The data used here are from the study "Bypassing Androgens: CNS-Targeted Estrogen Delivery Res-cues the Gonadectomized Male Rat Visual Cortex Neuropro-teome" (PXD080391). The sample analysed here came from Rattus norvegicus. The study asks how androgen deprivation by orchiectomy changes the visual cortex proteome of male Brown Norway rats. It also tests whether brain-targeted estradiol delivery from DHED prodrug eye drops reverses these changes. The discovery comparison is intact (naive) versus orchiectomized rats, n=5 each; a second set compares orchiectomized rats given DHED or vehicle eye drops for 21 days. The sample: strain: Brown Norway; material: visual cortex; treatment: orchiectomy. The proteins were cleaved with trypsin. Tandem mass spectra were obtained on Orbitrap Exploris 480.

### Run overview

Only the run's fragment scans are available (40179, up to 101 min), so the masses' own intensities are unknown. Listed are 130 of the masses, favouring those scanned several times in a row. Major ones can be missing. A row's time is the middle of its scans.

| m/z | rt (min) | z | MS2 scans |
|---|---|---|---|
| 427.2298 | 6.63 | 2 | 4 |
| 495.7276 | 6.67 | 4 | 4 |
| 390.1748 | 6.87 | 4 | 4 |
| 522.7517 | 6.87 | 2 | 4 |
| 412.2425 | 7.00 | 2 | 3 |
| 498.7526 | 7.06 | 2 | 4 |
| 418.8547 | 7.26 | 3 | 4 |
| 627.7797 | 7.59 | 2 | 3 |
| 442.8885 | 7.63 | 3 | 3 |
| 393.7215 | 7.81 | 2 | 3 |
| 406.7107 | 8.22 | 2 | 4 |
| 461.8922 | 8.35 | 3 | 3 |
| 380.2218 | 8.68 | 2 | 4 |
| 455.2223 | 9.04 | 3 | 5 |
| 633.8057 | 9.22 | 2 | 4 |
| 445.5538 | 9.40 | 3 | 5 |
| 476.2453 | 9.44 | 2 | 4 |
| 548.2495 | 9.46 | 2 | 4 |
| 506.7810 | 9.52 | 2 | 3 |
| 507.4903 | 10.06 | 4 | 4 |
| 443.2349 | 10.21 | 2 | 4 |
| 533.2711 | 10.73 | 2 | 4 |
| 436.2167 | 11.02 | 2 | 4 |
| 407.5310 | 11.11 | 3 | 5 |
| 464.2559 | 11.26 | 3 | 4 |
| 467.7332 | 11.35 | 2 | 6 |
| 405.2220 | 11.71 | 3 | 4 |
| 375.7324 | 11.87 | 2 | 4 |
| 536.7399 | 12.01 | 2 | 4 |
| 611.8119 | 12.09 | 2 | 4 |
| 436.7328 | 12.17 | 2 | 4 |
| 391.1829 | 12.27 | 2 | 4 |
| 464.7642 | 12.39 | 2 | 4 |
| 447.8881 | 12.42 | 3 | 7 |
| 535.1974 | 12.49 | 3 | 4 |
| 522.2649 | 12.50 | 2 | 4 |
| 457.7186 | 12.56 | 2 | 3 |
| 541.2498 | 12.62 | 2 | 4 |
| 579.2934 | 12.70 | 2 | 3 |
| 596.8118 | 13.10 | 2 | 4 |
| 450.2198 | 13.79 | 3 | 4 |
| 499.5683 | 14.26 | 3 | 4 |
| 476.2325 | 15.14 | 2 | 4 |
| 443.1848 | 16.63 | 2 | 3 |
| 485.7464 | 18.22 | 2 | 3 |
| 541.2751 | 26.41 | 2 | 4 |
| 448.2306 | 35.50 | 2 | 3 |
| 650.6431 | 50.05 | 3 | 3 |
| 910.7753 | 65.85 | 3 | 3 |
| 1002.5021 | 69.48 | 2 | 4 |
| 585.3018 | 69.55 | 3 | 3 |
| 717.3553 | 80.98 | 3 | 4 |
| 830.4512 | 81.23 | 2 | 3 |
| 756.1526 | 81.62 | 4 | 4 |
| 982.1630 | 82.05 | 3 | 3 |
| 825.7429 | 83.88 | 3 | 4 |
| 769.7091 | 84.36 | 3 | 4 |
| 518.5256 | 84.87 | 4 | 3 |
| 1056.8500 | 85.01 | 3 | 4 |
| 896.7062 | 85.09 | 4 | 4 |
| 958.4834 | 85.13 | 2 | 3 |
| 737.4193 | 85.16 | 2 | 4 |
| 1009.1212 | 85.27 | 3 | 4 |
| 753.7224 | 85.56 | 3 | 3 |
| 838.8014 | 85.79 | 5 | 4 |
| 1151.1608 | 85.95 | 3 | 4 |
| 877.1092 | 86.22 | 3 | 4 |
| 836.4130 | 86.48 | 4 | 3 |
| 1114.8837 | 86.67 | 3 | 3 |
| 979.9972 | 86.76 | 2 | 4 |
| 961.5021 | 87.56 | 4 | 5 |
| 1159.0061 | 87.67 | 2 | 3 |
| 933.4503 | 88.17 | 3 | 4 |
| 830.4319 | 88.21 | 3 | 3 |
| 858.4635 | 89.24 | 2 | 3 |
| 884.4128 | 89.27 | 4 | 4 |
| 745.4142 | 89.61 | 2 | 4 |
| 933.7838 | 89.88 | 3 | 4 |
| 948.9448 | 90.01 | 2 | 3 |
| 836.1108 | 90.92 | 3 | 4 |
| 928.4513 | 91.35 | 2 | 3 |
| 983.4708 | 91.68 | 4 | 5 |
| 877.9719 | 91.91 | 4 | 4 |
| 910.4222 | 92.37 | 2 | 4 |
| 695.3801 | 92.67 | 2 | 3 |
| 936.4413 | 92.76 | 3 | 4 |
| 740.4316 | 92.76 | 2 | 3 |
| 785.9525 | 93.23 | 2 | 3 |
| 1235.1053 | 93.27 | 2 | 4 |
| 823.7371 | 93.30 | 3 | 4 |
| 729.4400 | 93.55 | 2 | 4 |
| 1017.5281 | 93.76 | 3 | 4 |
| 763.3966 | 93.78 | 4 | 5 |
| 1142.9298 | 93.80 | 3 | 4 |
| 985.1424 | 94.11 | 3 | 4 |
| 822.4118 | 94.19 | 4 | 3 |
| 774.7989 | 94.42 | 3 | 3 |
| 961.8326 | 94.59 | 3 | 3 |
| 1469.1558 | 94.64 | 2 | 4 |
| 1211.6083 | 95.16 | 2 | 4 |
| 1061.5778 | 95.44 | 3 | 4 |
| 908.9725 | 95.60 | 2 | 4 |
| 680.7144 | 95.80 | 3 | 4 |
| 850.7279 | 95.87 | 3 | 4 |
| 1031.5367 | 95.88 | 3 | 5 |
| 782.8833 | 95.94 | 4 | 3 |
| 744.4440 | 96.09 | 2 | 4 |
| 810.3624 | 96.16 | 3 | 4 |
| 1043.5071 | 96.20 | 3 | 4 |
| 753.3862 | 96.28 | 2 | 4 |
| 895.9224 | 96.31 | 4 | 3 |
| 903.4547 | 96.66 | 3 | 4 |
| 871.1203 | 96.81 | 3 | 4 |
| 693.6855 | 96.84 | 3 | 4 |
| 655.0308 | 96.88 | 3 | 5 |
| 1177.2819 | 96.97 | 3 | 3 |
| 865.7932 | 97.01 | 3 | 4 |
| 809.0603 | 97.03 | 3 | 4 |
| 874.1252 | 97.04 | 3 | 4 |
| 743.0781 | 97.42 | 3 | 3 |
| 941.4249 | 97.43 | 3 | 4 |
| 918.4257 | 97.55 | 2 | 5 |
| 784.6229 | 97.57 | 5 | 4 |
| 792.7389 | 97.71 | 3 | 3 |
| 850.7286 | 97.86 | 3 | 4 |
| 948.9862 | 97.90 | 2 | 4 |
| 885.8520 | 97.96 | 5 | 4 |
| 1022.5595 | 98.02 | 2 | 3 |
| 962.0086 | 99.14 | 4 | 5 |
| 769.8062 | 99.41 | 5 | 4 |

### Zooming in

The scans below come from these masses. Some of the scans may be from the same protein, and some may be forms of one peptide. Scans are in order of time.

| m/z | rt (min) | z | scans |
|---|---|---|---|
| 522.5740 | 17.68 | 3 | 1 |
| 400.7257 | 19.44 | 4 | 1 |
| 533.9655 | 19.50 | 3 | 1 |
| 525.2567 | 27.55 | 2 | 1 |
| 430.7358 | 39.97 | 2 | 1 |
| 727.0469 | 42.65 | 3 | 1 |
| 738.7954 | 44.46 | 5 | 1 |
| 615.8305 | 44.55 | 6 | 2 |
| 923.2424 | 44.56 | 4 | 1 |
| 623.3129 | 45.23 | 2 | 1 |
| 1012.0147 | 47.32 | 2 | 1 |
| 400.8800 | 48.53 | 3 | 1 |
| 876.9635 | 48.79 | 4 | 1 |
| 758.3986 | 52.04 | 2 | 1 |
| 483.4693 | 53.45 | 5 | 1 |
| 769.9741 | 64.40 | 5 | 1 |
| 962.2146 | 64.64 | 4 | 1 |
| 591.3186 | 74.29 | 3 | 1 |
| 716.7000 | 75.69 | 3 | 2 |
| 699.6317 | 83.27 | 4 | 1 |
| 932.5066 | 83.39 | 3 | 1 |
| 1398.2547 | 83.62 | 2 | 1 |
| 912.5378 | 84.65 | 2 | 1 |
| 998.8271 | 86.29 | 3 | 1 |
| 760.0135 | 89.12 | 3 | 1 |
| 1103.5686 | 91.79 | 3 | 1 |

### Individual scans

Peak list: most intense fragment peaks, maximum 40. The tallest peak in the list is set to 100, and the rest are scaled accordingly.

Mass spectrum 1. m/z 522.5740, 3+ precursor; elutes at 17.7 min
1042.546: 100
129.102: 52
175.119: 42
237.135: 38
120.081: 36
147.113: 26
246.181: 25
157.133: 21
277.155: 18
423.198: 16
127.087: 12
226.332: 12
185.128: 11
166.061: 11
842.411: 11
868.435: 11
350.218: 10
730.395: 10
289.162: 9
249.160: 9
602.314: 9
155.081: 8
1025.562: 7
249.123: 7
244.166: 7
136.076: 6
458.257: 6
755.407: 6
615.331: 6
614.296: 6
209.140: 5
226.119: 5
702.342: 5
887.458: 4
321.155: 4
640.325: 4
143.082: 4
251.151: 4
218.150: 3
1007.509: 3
Fragment assignments: 147.113 = y1, 129.102 = y1-H2O, 249.123 = a2, 120.081 = imm F
Peptide call: FEEHKNEKDMMK - 60% or something unlisted - 40%
Source protein: NADH dehydrogenase [ubiquinone] 1 beta subcomplex subunit 9 (Ndufb9, B5DER0), if the peptide is right

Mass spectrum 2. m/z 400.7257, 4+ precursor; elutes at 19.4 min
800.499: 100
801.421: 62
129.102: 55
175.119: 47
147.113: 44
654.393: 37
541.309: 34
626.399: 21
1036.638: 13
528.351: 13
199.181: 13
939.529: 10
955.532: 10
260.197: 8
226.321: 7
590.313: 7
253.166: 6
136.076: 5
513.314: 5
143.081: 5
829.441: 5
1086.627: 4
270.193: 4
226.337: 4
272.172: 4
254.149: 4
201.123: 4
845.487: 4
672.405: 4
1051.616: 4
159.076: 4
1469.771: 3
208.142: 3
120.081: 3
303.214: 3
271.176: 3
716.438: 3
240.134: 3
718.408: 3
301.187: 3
Fragment assignments: 147.113 = y1, 260.197 = y2, 590.313 = y5, 718.408 = y6, 270.193 = b2, 129.102 = y1-H2O, 829.441 = y7-H2O, 1469.771 = y12-NH3, 253.166 = b2-NH3
Peptide call: LRQQQVEKDSQIK - 90%
Source protein: Ras/Rap GTPase-activating protein SynGAP (Syngap1, Q9QUH6)

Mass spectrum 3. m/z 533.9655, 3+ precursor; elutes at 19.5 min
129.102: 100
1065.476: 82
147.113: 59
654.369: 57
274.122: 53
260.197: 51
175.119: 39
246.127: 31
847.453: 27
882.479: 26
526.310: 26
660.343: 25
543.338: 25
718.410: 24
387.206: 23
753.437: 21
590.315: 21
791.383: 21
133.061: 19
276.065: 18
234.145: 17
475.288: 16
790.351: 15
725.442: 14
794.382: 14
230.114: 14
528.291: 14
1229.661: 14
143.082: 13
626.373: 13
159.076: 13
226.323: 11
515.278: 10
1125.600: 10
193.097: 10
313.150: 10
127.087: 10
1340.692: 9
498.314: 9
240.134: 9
The same neutral mass as scan 2, in a different charge state and at about the same time. The peaks in common include that scan's y1, y2, y5 and y6.
Fragment assignments: 147.113 = y1, 260.197 = y2, 475.288 = y4, 590.315 = y5, 718.410 = y6, 847.453 = y7, 526.310 = b4, 654.369 = b5, 753.437 = b6, 882.479 = b7, 1125.600 = b9, 1340.692 = b11, 129.102 = y1-H2O, 127.087 = b2-NH3++, 498.314 = a4, 626.373 = a5, 725.442 = a6, 528.291 = precursor-NH3+++
Peptide call: LRQQQVEKDSQIK - 99%
Source protein: Ras/Rap GTPase-activating protein SynGAP (Syngap1, Q9QUH6)

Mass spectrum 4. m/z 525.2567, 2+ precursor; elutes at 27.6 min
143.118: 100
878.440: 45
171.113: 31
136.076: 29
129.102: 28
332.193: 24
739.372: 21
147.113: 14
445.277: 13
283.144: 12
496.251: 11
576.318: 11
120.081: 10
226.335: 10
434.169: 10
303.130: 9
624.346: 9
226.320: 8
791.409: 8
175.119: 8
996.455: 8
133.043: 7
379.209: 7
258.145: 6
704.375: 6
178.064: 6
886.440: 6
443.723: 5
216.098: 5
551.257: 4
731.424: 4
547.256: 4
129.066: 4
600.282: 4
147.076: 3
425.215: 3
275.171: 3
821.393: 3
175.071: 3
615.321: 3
Fragment assignments: 175.119 = y1, 425.215 = y3, 496.251 = y4, 624.346 = y5, 739.372 = y6, 886.440 = y7, 443.723 = y7++, 283.144 = a2, 120.081 = imm F, 136.076 = imm Y
Peptide call: YFDKASYR - 99%
Source protein: Transketolase (Tkt, P50137)

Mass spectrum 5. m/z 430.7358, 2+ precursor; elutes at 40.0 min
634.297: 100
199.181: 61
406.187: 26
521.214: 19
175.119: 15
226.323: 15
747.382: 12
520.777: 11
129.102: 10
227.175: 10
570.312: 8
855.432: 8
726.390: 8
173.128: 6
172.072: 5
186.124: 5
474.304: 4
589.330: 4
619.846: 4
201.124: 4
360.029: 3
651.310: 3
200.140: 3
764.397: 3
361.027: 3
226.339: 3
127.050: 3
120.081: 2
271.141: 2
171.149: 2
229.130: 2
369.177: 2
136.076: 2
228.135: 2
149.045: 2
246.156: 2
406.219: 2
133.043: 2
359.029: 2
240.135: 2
Fragment assignments: 175.119 = y1, 246.156 = y2, 406.187 = y3, 521.214 = y4, 634.297 = y5, 747.382 = y6, 227.175 = b2, 229.130 = y2-NH3, 199.181 = a2, 133.043 = imm C(cam)
Peptide call: LILDC[+57.0215]AR - 98%
Source protein: Transketolase (Tkt, P50137)
Probable co-eluting peptide: VGNLTVVGKEHDSVLR (4+, m/z 431.49): 271.141 = b3, 474.304 = y4, 589.330 = y5, 726.390 = y6, 855.432 = y7

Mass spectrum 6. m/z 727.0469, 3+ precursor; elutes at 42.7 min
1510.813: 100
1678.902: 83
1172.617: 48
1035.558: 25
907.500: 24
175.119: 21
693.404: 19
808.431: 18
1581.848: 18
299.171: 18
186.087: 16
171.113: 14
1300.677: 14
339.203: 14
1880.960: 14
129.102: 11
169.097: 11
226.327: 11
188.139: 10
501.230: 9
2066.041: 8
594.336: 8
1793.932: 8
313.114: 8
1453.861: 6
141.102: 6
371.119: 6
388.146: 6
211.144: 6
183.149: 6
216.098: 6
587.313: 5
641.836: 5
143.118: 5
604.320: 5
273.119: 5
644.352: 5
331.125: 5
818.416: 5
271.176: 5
Fragment assignments: 175.119 = y1, 594.336 = y4, 693.404 = y5, 808.431 = y6, 907.500 = y7, 1035.558 = y8, 1172.617 = y9, 1300.677 = y10, 1510.813 = y12, 1581.848 = y13, 1678.902 = y14, 1793.932 = y15, 1880.960 = y16, 2066.041 = y18, 171.113 = b2, 299.171 = b3, 501.230 = b5, 641.836 = y10-H2O++, 143.118 = a2, 271.176 = a3, 141.102 = internal PA-CO, 169.097 = internal PA, 183.149 = internal PL-CO, 186.087 = internal GQ, 211.144 = internal PL, 216.098 = internal QS, 273.119 = internal GQS, 313.114 = internal QSD-H2O, 331.125 = internal QSD, 339.203 = internal PLQ, 388.146 = internal GQSD, 604.320 = internal PLQHQ, 644.352 = internal PAPLQH
Peptide call: LGQSDPAPLQHQVDVYQKR - 99%
Source protein: Transketolase (Tkt, P50137)

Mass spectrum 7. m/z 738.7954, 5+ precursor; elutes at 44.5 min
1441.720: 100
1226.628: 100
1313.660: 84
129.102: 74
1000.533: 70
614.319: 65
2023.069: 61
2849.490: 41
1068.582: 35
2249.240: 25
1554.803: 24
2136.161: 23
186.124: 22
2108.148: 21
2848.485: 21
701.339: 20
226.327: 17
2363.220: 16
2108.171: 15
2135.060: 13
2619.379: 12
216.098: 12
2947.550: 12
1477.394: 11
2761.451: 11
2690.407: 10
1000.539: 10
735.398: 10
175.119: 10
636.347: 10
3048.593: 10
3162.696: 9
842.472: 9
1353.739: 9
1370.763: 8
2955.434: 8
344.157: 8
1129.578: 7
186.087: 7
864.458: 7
Fragment assignments: 175.119 = y1, 1000.533 = y9, 1129.578 = y10, 1226.628 = y11, 1313.660 = y12, 1441.720 = y13, 1554.803 = y14, 2363.220 = y22, 2619.379 = y24, 2761.451 = y26, 2848.485 = y27, 2947.550 = y28, 3048.593 = y29, 186.124 = b2, 842.472 = b8, 1000.539 = b10, 2023.069 = b20, 2136.161 = b21, 1068.582 = b21++, 2249.240 = b22, 2690.407 = b26, 2108.148 = a21, 216.098 = internal SQ, 344.157 = internal SQQ, 2849.490 = y27 M+1
Peptide call: GKSQQLTVSAAQKPRPSSGNLLQSPEPSYGPARPR - 90%
Source protein: Ras/Rap GTPase-activating protein SynGAP (Syngap1, Q9QUH6)

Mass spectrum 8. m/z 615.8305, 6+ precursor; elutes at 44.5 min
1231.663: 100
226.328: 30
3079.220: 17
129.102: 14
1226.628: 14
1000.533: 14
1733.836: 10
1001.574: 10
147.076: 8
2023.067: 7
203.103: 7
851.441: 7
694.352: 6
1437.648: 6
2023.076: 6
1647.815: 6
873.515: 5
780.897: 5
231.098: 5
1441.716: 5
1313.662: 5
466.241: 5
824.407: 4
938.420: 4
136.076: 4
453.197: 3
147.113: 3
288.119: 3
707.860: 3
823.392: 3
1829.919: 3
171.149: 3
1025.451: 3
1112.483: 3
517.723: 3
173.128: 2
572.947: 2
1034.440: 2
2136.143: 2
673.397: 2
Same neutral mass as scan 7, at another charge and at about the same time. Shared peaks include scan 7's b10, b20, b21, y11, y12 and y13.
Fragment assignments: 1226.628 = y11, 1313.662 = y12, 1441.716 = y13, 1000.533 = b10, 2023.067 = b20, 2136.143 = b21, 136.076 = imm Y
Peptide call: GKSQQLTVSAAQKPRPSSGNLLQSPEPSYGPARPR - 60% or something unlisted - 40%
Source protein: Ras/Rap GTPase-activating protein SynGAP (Syngap1, Q9QUH6), if the peptide is right

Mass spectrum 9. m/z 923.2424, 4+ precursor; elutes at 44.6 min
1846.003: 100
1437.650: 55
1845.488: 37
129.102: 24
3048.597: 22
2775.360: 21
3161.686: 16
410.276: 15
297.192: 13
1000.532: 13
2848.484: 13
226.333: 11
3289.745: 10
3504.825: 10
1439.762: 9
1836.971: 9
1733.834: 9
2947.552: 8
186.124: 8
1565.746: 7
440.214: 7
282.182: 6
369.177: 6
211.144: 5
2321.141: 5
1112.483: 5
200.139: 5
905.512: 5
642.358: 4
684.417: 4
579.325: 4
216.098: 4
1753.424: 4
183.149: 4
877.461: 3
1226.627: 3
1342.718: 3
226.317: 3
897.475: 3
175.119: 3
The same neutral mass as scan 7, in a different charge state and at about the same time. The peaks in common include scan 7's b2, y1, y11, y27, y28 and y29.
Fragment assignments: 175.119 = y1, 1226.627 = y11, 2848.484 = y27, 2947.552 = y28, 3048.597 = y29, 3161.686 = y30, 3289.745 = y31, 3504.825 = y33, 186.124 = b2, 642.358 = b6, 897.475 = b26+++, 1845.488 = precursor++, 1846.003 = precursor++ M+1
Peptide call: GKSQQLTVSAAQKPRPSSGNLLQSPEPSYGPARPR - 90%
Source protein: Ras/Rap GTPase-activating protein SynGAP (Syngap1, Q9QUH6)

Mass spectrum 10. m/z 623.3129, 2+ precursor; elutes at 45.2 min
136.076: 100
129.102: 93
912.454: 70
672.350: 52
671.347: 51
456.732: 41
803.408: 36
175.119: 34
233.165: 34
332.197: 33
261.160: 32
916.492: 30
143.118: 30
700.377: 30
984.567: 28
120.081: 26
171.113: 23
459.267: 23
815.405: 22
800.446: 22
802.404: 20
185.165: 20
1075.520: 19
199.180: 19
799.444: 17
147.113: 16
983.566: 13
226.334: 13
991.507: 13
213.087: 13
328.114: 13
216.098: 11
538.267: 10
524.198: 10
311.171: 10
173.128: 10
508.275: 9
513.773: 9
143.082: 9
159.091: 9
Fragment assignments: 175.119 = y1, 700.377 = y5, 815.405 = y6, 912.454 = y7, 456.732 = y7++, 1075.520 = y8, 538.267 = y8++, 171.113 = b2, 143.118 = a2, 120.081 = imm F, 136.076 = imm Y
Peptide call: AVYPDYFSKR - 90%
Source protein: NADH dehydrogenase [ubiquinone] 1 beta subcomplex subunit 9 (Ndufb9, B5DER0)

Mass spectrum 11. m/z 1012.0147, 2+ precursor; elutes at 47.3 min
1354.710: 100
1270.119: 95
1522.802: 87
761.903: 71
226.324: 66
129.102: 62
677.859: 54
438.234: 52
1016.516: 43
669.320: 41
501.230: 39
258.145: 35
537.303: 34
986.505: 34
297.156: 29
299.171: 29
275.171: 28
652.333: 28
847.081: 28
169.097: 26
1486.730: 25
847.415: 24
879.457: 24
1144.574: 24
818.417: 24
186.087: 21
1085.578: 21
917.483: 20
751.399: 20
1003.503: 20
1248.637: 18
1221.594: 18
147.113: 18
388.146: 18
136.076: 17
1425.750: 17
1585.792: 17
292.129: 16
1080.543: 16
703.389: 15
Relative to scan 6, this peptide measures about 156.10 Da lighter. The peaks in common include that scan's b3 and b5. Shifted by that mass: that scan's y4 to 438.234 (y3 here), y5 to 537.303 (y4 here), y6 to 652.333 (y5 here), y7 to 751.399 (y6 here), y9 to 1016.516 (y8 here).
Fragment assignments: 147.113 = y1, 275.171 = y2, 438.234 = y3, 537.303 = y4, 652.333 = y5, 751.399 = y6, 1016.516 = y8, 1354.710 = y11, 677.859 = y11++, 1425.750 = y12, 1522.802 = y13, 761.903 = y13++, 299.171 = b3, 501.230 = b5, 669.320 = b7, 879.457 = b9, 1144.574 = b11, 1486.730 = b14, 1585.792 = b15, 129.102 = y1-H2O, 258.145 = y2-NH3, 1003.503 = precursor-NH3++, 169.097 = internal PA, 186.087 = internal GQ, 292.129 = internal YQ, 388.146 = internal GQSD, 703.389 = internal PLQHQV, 136.076 = imm Y
Peptide call: LGQSDPAPLQHQVDVYQK - 99%
Source protein: Transketolase (Tkt, P50137)

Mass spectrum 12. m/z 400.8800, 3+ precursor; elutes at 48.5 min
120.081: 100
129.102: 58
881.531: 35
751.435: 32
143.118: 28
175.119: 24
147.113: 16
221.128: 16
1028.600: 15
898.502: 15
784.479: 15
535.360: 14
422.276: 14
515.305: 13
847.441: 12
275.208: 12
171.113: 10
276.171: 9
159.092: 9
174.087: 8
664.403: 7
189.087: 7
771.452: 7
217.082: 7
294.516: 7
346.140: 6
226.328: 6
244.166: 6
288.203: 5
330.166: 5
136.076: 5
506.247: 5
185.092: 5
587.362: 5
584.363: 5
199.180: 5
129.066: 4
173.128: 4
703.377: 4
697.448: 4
Fragment assignments: 147.113 = y1, 275.208 = y2, 422.276 = y3, 535.360 = y4, 664.403 = y5, 751.435 = y6, 898.502 = y7, 129.102 = y1-H2O, 174.087 = a2, 330.166 = internal SEL, 120.081 = imm F
Peptide call: NSTFSELFKK - 99%
Source protein: Transketolase (Tkt, P50137)

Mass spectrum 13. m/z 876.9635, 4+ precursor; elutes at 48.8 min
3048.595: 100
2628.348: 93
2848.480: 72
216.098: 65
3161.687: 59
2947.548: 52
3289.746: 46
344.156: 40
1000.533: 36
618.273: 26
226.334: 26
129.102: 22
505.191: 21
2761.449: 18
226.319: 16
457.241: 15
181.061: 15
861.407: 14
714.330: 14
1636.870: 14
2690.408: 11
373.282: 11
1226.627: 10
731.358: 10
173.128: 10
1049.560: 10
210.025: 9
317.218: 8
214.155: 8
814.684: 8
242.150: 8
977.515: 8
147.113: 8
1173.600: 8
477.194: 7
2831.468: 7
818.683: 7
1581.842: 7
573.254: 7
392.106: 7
Relative to scan 9, this peptide measures about 185.12 Da lighter. The peaks in common include scan 9's y11, y27, y28, y29, y30 and y31. Shifted by that mass: that scan's b6 to 457.241 (b4 here).
Fragment assignments: 1000.533 = y9, 1226.627 = y11, 2690.408 = y25, 2761.449 = y26, 2848.480 = y27, 2947.548 = y28, 3048.595 = y29, 3161.687 = y30, 3289.746 = y31, 216.098 = b2, 344.156 = b3, 457.241 = b4, 1173.600 = y22-NH3++, 2831.468 = y27-NH3, 1636.870 = y31-NH3++, 214.155 = internal QL-CO, 242.150 = internal QL, 477.194 = internal EPSY
Peptide call: SQQLTVSAAQKPRPSSGNLLQSPEPSYGPARPR - 90%
Source protein: Ras/Rap GTPase-activating protein SynGAP (Syngap1, Q9QUH6)

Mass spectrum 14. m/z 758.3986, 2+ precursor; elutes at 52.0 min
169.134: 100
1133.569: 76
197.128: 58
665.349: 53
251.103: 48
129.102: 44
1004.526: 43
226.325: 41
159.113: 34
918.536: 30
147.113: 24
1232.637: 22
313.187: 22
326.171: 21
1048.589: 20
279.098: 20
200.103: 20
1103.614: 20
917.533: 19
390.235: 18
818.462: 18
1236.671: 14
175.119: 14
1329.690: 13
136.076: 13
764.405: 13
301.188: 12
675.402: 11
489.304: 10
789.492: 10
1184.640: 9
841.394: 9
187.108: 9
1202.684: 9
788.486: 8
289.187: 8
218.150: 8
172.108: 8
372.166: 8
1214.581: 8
Fragment assignments: 147.113 = y1, 218.150 = y2, 289.187 = y3, 390.235 = y4, 489.304 = y5, 818.462 = y8, 1004.526 = y10, 1133.569 = y11, 1232.637 = y12, 1329.690 = y13, 665.349 = y13++, 187.108 = b2, 129.102 = y1-H2O, 159.113 = a2, 326.171 = internal PVE
Peptide call: SVPVEGESELVTAAK - 99%
Source protein: General vesicular transport factor p115 (Uso1, P41542)

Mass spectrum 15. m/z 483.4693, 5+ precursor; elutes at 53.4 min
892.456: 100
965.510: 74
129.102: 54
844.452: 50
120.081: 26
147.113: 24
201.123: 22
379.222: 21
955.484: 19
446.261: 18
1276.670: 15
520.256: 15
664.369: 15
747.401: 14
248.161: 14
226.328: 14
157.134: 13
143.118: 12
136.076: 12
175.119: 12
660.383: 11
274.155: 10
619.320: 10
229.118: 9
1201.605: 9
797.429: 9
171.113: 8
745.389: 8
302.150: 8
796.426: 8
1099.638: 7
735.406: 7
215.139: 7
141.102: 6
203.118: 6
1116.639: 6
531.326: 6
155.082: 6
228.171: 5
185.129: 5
Fragment assignments: nothing assigned
Peptide call: not identified

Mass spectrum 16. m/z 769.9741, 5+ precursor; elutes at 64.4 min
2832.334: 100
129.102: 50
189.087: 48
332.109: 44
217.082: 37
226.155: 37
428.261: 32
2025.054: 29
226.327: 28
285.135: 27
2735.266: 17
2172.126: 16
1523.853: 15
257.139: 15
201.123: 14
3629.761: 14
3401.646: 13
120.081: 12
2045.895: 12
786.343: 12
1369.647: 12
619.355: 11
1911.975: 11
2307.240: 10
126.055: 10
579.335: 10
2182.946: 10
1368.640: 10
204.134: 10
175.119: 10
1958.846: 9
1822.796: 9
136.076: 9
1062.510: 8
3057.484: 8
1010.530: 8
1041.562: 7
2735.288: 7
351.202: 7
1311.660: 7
Fragment assignments: 175.119 = y1, 579.335 = y4, 1369.647 = y12, 1958.846 = y17, 2045.895 = y18, 2182.946 = y19, 2735.288 = y25, 2832.334 = y26, 3057.484 = y28, 3401.646 = y32, 3629.761 = y34, 217.082 = b2, 332.109 = b3, 2025.054 = b20, 1368.640 = b26-NH3++, 189.087 = a2, 201.123 = internal LS, 226.155 = internal PK, 120.081 = imm F, 136.076 = imm Y
Peptide call: SEDLSTGVPKPPAASILHSHSYSDEFGPSGTDFTRR - 90%
Source protein: Ras/Rap GTPase-activating protein SynGAP (Syngap1, Q9QUH6)
Probable co-eluting peptide: HFISGDEPKEKLDLVSYFGK (3+, m/z 770.40): 204.134 = y2, 285.135 = b2, 351.202 = y3, 786.343 = b7, 1041.562 = y9, 1523.853 = y13, 1911.975 = y17, 2172.126 = y19

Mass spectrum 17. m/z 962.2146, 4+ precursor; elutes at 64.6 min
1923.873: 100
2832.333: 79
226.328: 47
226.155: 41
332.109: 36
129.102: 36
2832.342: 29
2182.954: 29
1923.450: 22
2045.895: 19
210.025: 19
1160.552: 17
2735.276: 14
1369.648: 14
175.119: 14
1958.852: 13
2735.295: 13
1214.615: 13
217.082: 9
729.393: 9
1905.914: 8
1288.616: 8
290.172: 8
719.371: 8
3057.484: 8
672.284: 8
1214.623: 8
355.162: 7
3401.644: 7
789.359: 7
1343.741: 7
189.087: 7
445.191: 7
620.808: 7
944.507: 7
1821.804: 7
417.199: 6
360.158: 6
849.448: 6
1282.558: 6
Same neutral mass as scan 16, in a different charge state and at about the same time. Recurring here: scan 16's y12, y17, y18, y19, y25, y26, y28 and y32.
Fragment assignments: 175.119 = y1, 290.172 = y4++, 620.808 = y11++, 1369.648 = y12, 1821.804 = y16, 1958.852 = y17, 2045.895 = y18, 2182.954 = y19, 2735.276 = y25, 2832.333 = y26, 3057.484 = y28, 3401.644 = y32, 217.082 = b2, 332.109 = b3, 445.191 = b4, 789.359 = b8, 719.371 = b15++, 672.284 = b7-H2O, 2735.295 = b26-H2O, 189.087 = a2, 417.199 = a4, 226.155 = internal PK
Peptide call: SEDLSTGVPKPPAASILHSHSYSDEFGPSGTDFTRR - 90%
Source protein: Ras/Rap GTPase-activating protein SynGAP (Syngap1, Q9QUH6)
Probable co-eluting peptide: MLDYLQGSGETPQTDIR (2+, m/z 962.46): 360.158 = b3, 729.393 = y6, 1160.552 = y11, 1288.616 = y12

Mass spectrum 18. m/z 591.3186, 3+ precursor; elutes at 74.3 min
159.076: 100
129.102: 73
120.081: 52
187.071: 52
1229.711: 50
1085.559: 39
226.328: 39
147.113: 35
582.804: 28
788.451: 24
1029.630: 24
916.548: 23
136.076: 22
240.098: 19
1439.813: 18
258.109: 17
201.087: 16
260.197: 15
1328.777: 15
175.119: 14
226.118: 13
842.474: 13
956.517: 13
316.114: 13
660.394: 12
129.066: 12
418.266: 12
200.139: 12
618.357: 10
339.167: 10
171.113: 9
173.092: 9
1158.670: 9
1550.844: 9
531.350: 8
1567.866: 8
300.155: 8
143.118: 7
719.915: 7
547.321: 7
Fragment assignments: 147.113 = y1, 260.197 = y2, 418.266 = y4, 531.350 = y5, 660.394 = y6, 788.451 = y7, 916.548 = y8, 1029.630 = y9, 1158.670 = y10, 1229.711 = y11, 1328.777 = y12, 187.071 = b2, 316.114 = b3, 129.102 = y1-H2O, 1439.813 = y13-NH3, 719.915 = y13-H2O++, 1567.866 = y14-H2O, 159.076 = a2, 143.118 = internal VA-CO, 171.113 = internal VA, 173.092 = internal AE-CO, 201.087 = internal AE, 240.098 = internal EQ-H2O, 258.109 = internal EQ, 300.155 = internal VAE
Peptide call: DAEQVAELKQELSALK - 99%
Source protein: General vesicular transport factor p115 (Uso1, P41542)

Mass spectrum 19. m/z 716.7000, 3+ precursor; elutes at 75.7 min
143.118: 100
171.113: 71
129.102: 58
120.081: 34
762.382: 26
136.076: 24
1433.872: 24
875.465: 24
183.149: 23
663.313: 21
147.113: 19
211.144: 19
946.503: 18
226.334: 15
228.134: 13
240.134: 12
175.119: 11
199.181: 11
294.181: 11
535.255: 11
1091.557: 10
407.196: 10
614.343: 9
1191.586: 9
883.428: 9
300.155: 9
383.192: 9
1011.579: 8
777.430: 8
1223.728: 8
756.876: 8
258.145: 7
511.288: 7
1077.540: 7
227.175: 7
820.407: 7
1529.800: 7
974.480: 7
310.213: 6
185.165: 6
Fragment assignments: 147.113 = y1, 407.196 = y3, 535.255 = y4, 663.313 = y5, 762.382 = y6, 875.465 = y7, 946.503 = y8, 1077.540 = y9, 1191.586 = y10, 171.113 = b2, 300.155 = b3, 129.102 = y1-H2O, 258.145 = y2-H2O, 143.118 = a2, 183.149 = internal PL-CO, 211.144 = internal PL, 228.134 = internal VQ, 383.192 = internal PLGD, 511.288 = internal PLGDK, 120.081 = imm F
Peptide call: AVEPLGDKFNMALVQQMEK - 99%
Source protein: Apolipoprotein A-IV (Apoa4, P02651)

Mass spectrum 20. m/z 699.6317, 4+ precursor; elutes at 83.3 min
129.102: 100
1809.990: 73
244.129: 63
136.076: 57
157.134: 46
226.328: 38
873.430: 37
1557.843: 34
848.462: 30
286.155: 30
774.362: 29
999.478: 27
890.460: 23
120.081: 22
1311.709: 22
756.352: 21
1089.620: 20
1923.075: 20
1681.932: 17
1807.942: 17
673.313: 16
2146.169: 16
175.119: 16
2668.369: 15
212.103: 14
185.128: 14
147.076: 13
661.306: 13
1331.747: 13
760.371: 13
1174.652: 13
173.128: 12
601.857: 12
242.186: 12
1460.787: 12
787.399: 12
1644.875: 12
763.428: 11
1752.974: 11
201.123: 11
Fragment assignments: 1174.652 = y11, 1311.709 = y12, 763.428 = y14++, 1681.932 = y16, 1752.974 = y17, 1809.990 = y18, 1923.075 = y19, 673.313 = b6, 774.362 = b7, 873.430 = b8, 129.102 = y1-H2O, 756.352 = b7-H2O
Peptide call: SKDDQVTVIGAGVTLHEALAAAEMLKK - 90%
Source protein: Transketolase (Tkt, P50137)

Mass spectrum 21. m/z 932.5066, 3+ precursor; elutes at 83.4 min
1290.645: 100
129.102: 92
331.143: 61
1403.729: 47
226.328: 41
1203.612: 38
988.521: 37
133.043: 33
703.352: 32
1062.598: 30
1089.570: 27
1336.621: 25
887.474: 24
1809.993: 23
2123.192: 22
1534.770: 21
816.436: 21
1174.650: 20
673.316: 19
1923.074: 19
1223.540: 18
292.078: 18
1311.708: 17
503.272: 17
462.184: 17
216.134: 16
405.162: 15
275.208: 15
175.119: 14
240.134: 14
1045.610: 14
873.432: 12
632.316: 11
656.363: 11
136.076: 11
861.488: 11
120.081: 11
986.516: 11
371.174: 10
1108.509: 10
Same neutral mass as scan 20, at another charge and at about the same time. Shared peaks include that scan's b6, b8, y11, y12, y18 and y19.
Fragment assignments: 275.208 = y2, 861.488 = y8, 1045.610 = y10, 1174.650 = y11, 1311.708 = y12, 656.363 = y12++, 1809.993 = y18, 1923.074 = y19, 2123.192 = y21, 216.134 = b2, 673.316 = b6, 873.432 = b8, 986.516 = b9, 129.102 = y1-H2O
Peptide call: SKDDQVTVIGAGVTLHEALAAAEMLKK - 90%
Source protein: Transketolase (Tkt, P50137)
Probable co-eluting peptide: AVC[+57.0215]MLSNTTAIAEAWAR (2+, m/z 932.96): 175.119 = y1, 331.143 = b3, 462.184 = b4, 503.272 = y4, 632.316 = y5, 703.352 = y6, 816.436 = y7, 887.474 = y8, 988.521 = y9, 1089.570 = y10, 1203.612 = y11, 1290.645 = y12, 1403.729 = y13, 1534.770 = y14

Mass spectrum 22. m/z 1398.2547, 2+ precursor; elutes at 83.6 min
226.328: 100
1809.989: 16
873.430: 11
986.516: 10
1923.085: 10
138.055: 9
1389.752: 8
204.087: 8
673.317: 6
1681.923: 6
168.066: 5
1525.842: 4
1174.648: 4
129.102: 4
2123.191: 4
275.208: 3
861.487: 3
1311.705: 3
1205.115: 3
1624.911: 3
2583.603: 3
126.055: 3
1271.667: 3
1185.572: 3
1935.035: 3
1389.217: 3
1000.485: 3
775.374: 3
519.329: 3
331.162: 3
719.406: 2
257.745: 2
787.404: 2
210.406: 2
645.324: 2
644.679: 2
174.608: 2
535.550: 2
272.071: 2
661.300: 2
Same neutral mass as scan 20, in a different charge state and at about the same time. Shared peaks include that scan's b6, b8, y11, y12, y16, y18 and y19.
Fragment assignments: 275.208 = y2, 519.329 = y4, 719.406 = y6, 861.487 = y8, 1174.648 = y11, 1311.705 = y12, 1525.842 = y14, 1624.911 = y15, 1681.923 = y16, 1809.989 = y18, 1923.085 = y19, 2123.191 = y21, 331.162 = b3, 673.317 = b6, 873.430 = b8, 986.516 = b9, 1935.035 = b19, 129.102 = y1-H2O, 645.324 = a6, 1389.752 = precursor-NH3++
Peptide call: SKDDQVTVIGAGVTLHEALAAAEMLKK - 99%
Source protein: Transketolase (Tkt, P50137)

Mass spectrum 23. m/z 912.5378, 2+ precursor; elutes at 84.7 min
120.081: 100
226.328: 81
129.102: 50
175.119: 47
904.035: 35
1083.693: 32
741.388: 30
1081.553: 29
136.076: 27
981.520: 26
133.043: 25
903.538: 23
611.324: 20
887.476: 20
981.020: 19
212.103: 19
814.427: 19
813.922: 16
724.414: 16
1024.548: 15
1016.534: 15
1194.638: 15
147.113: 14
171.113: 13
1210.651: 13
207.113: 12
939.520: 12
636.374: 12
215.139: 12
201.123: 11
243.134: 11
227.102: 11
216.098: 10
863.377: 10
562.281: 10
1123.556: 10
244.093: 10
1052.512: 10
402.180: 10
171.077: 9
Fragment assignments: 175.119 = y1, 1083.693 = y10, 243.134 = b2, 741.388 = b6, 215.139 = a2, 903.538 = precursor-H2O++, 904.035 = precursor-NH3++
Peptide call: EIIRNDGVLLLQALTR - 60% or something unlisted - 40%
Source protein: General vesicular transport factor p115 (Uso1, P41542), if the peptide is right

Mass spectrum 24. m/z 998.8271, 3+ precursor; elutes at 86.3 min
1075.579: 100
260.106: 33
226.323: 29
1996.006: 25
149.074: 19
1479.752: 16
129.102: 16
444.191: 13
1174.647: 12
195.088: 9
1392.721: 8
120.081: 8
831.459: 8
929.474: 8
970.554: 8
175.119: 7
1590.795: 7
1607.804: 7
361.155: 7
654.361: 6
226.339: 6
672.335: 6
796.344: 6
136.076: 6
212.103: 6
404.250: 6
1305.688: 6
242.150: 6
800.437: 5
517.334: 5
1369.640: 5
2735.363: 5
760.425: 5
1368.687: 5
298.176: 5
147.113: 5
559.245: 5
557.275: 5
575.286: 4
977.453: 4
Fragment assignments: 147.113 = y1, 404.250 = y3, 517.334 = y4, 760.425 = y6, 831.459 = y7, 1075.579 = y9, 1174.647 = y10, 1305.688 = y11, 1392.721 = y12, 1479.752 = y13, 1607.804 = y14, 2735.363 = y24, 260.106 = b2, 361.155 = b3, 575.286 = b5, 129.102 = y1-H2O, 1590.795 = y14-NH3, 444.191 = b4-H2O, 557.275 = b5-H2O, 1369.640 = b12-H2O, 242.150 = internal IQ, 672.335 = internal PFANEL, 120.081 = imm F
Peptide call: MQTTIQDNVENLQSSMVPFANELKEK - 99%
Source protein: Apolipoprotein A-IV (Apoa4, P02651)

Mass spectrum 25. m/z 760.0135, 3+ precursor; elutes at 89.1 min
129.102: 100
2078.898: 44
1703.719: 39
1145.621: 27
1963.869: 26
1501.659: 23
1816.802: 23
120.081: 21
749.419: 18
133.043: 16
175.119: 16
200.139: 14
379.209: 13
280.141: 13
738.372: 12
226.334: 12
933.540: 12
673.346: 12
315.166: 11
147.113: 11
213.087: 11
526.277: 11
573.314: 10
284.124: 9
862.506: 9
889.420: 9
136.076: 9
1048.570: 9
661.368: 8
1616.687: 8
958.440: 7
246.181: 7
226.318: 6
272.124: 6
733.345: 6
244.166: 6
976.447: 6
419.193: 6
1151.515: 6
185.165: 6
Fragment assignments: 175.119 = y1, 738.372 = y5, 1501.659 = y12, 1616.687 = y13, 1703.719 = y14, 1816.802 = y15, 1963.869 = y16, 2078.898 = y17, 200.139 = b2, 315.166 = b3, 1151.515 = y9-NH3, 120.081 = imm F
Peptide call: AKDFLSDMAMSEVDRFMER - 90%
Source protein: Ras/Rap GTPase-activating protein SynGAP (Syngap1, Q9QUH6)

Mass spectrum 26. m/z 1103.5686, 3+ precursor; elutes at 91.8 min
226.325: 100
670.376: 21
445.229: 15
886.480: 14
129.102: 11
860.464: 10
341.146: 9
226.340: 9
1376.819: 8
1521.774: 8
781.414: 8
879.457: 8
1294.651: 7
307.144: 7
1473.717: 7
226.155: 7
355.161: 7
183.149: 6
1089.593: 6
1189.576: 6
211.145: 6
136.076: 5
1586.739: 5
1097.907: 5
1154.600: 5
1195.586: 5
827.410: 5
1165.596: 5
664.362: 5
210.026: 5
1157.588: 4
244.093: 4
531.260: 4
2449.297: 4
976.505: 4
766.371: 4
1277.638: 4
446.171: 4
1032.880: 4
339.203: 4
Fragment assignments: 445.229 = y4, 670.376 = y6, 1154.600 = y10, 766.371 = b8, 879.457 = b9, 976.505 = b10, 1089.593 = b11, 781.414 = y7-NH3, 339.203 = internal QPL, 341.146 = internal PDQ, 355.161 = internal PEQ, 664.362 = internal PLPEQV
Peptide call: GSPDQPLALPLPEQVQEQVQEQVQPKPLES - 60% or something unlisted - 40%
Source protein: Apolipoprotein A-IV (Apoa4, P02651), if the peptide is right
Probable co-eluting peptide: MAQDLKDIIEHLNMAGGPADTSDPLQQIC[+57.0215]K (3+, m/z 1103.87): 307.144 = y2, 446.171 = b4, 886.480 = y7, 1157.588 = b10, 1294.651 = b11, 1521.774 = b13, 1586.739 = y15

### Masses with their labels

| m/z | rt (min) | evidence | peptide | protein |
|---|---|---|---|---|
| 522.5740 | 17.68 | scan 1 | FEEHKNEKDMMK (uncertain) | Ndufb9, if the peptide is right |
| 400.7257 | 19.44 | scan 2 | LRQQQVEKDSQIK | Syngap1 |
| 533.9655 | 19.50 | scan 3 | LRQQQVEKDSQIK | Syngap1 |
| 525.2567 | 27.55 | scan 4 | YFDKASYR | Tkt |
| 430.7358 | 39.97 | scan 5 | LILDC[+57.0215]AR | Tkt |
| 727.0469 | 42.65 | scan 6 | LGQSDPAPLQHQVDVYQKR | Tkt |
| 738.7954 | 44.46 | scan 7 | GKSQQLTVSAAQKPRPSSGNLLQSPEPSYGPARPR | Syngap1 |
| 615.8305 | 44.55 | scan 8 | GKSQQLTVSAAQKPRPSSGNLLQSPEPSYGPARPR (uncertain) | Syngap1, if the peptide is right |
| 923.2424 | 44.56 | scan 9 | GKSQQLTVSAAQKPRPSSGNLLQSPEPSYGPARPR | Syngap1 |
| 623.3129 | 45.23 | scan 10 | AVYPDYFSKR | Ndufb9 |
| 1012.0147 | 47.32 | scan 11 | LGQSDPAPLQHQVDVYQK | Tkt |
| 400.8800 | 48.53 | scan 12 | NSTFSELFKK | Tkt |
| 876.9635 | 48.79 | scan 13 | SQQLTVSAAQKPRPSSGNLLQSPEPSYGPARPR | Syngap1 |
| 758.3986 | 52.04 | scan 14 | SVPVEGESELVTAAK | Uso1 |
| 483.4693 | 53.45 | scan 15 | no label | - |
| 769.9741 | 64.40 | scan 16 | SEDLSTGVPKPPAASILHSHSYSDEFGPSGTDFTRR | Syngap1 |
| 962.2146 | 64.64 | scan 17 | SEDLSTGVPKPPAASILHSHSYSDEFGPSGTDFTRR | Syngap1 |
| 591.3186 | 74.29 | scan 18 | DAEQVAELKQELSALK | Uso1 |
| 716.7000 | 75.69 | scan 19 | AVEPLGDKFNMALVQQMEK | Apoa4 |
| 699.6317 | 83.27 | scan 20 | SKDDQVTVIGAGVTLHEALAAAEMLKK | Tkt |
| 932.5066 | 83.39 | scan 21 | SKDDQVTVIGAGVTLHEALAAAEMLKK | Tkt |
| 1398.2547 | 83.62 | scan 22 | SKDDQVTVIGAGVTLHEALAAAEMLKK | Tkt |
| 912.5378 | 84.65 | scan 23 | EIIRNDGVLLLQALTR (uncertain) | Uso1, if the peptide is right |
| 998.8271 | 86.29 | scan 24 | MQTTIQDNVENLQSSMVPFANELKEK | Apoa4 |
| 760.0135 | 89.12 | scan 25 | AKDFLSDMAMSEVDRFMER | Syngap1 |
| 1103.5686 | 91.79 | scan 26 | GSPDQPLALPLPEQVQEQVQEQVQPKPLES (uncertain) | Apoa4, if the peptide is right |

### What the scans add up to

- Scans 2, 3, 7, 9, 13, 16, 17 and 25: 5 peptides of Ras/Rap GTPase-activating protein SynGAP (Syngap1, Q9QUH6). These scans cover residues 461-479, 985-1020, 1071-1105 and 1248-1260 of its 1308 residues. Scan 8 may belong here too.
- Scans 4, 5, 6, 11, 12, 20, 21 and 22: 6 peptides of Transketolase (Tkt, P50137). These scans cover residues 141-148, 187-205, 344-353, 498-524 and 544-550 of its 623 residues.
- Scans 14 and 18: 2 peptides of General vesicular transport factor p115 (Uso1, P41542). These scans cover residues 783-798 and 828-842 of its 959 residues. Scan 23 may belong here too.
- Scans 19 and 24: 2 peptides of Apolipoprotein A-IV (Apoa4, P02651). These scans cover residues 164-189 and 306-324 of its 391 residues. Scan 26 may belong here too.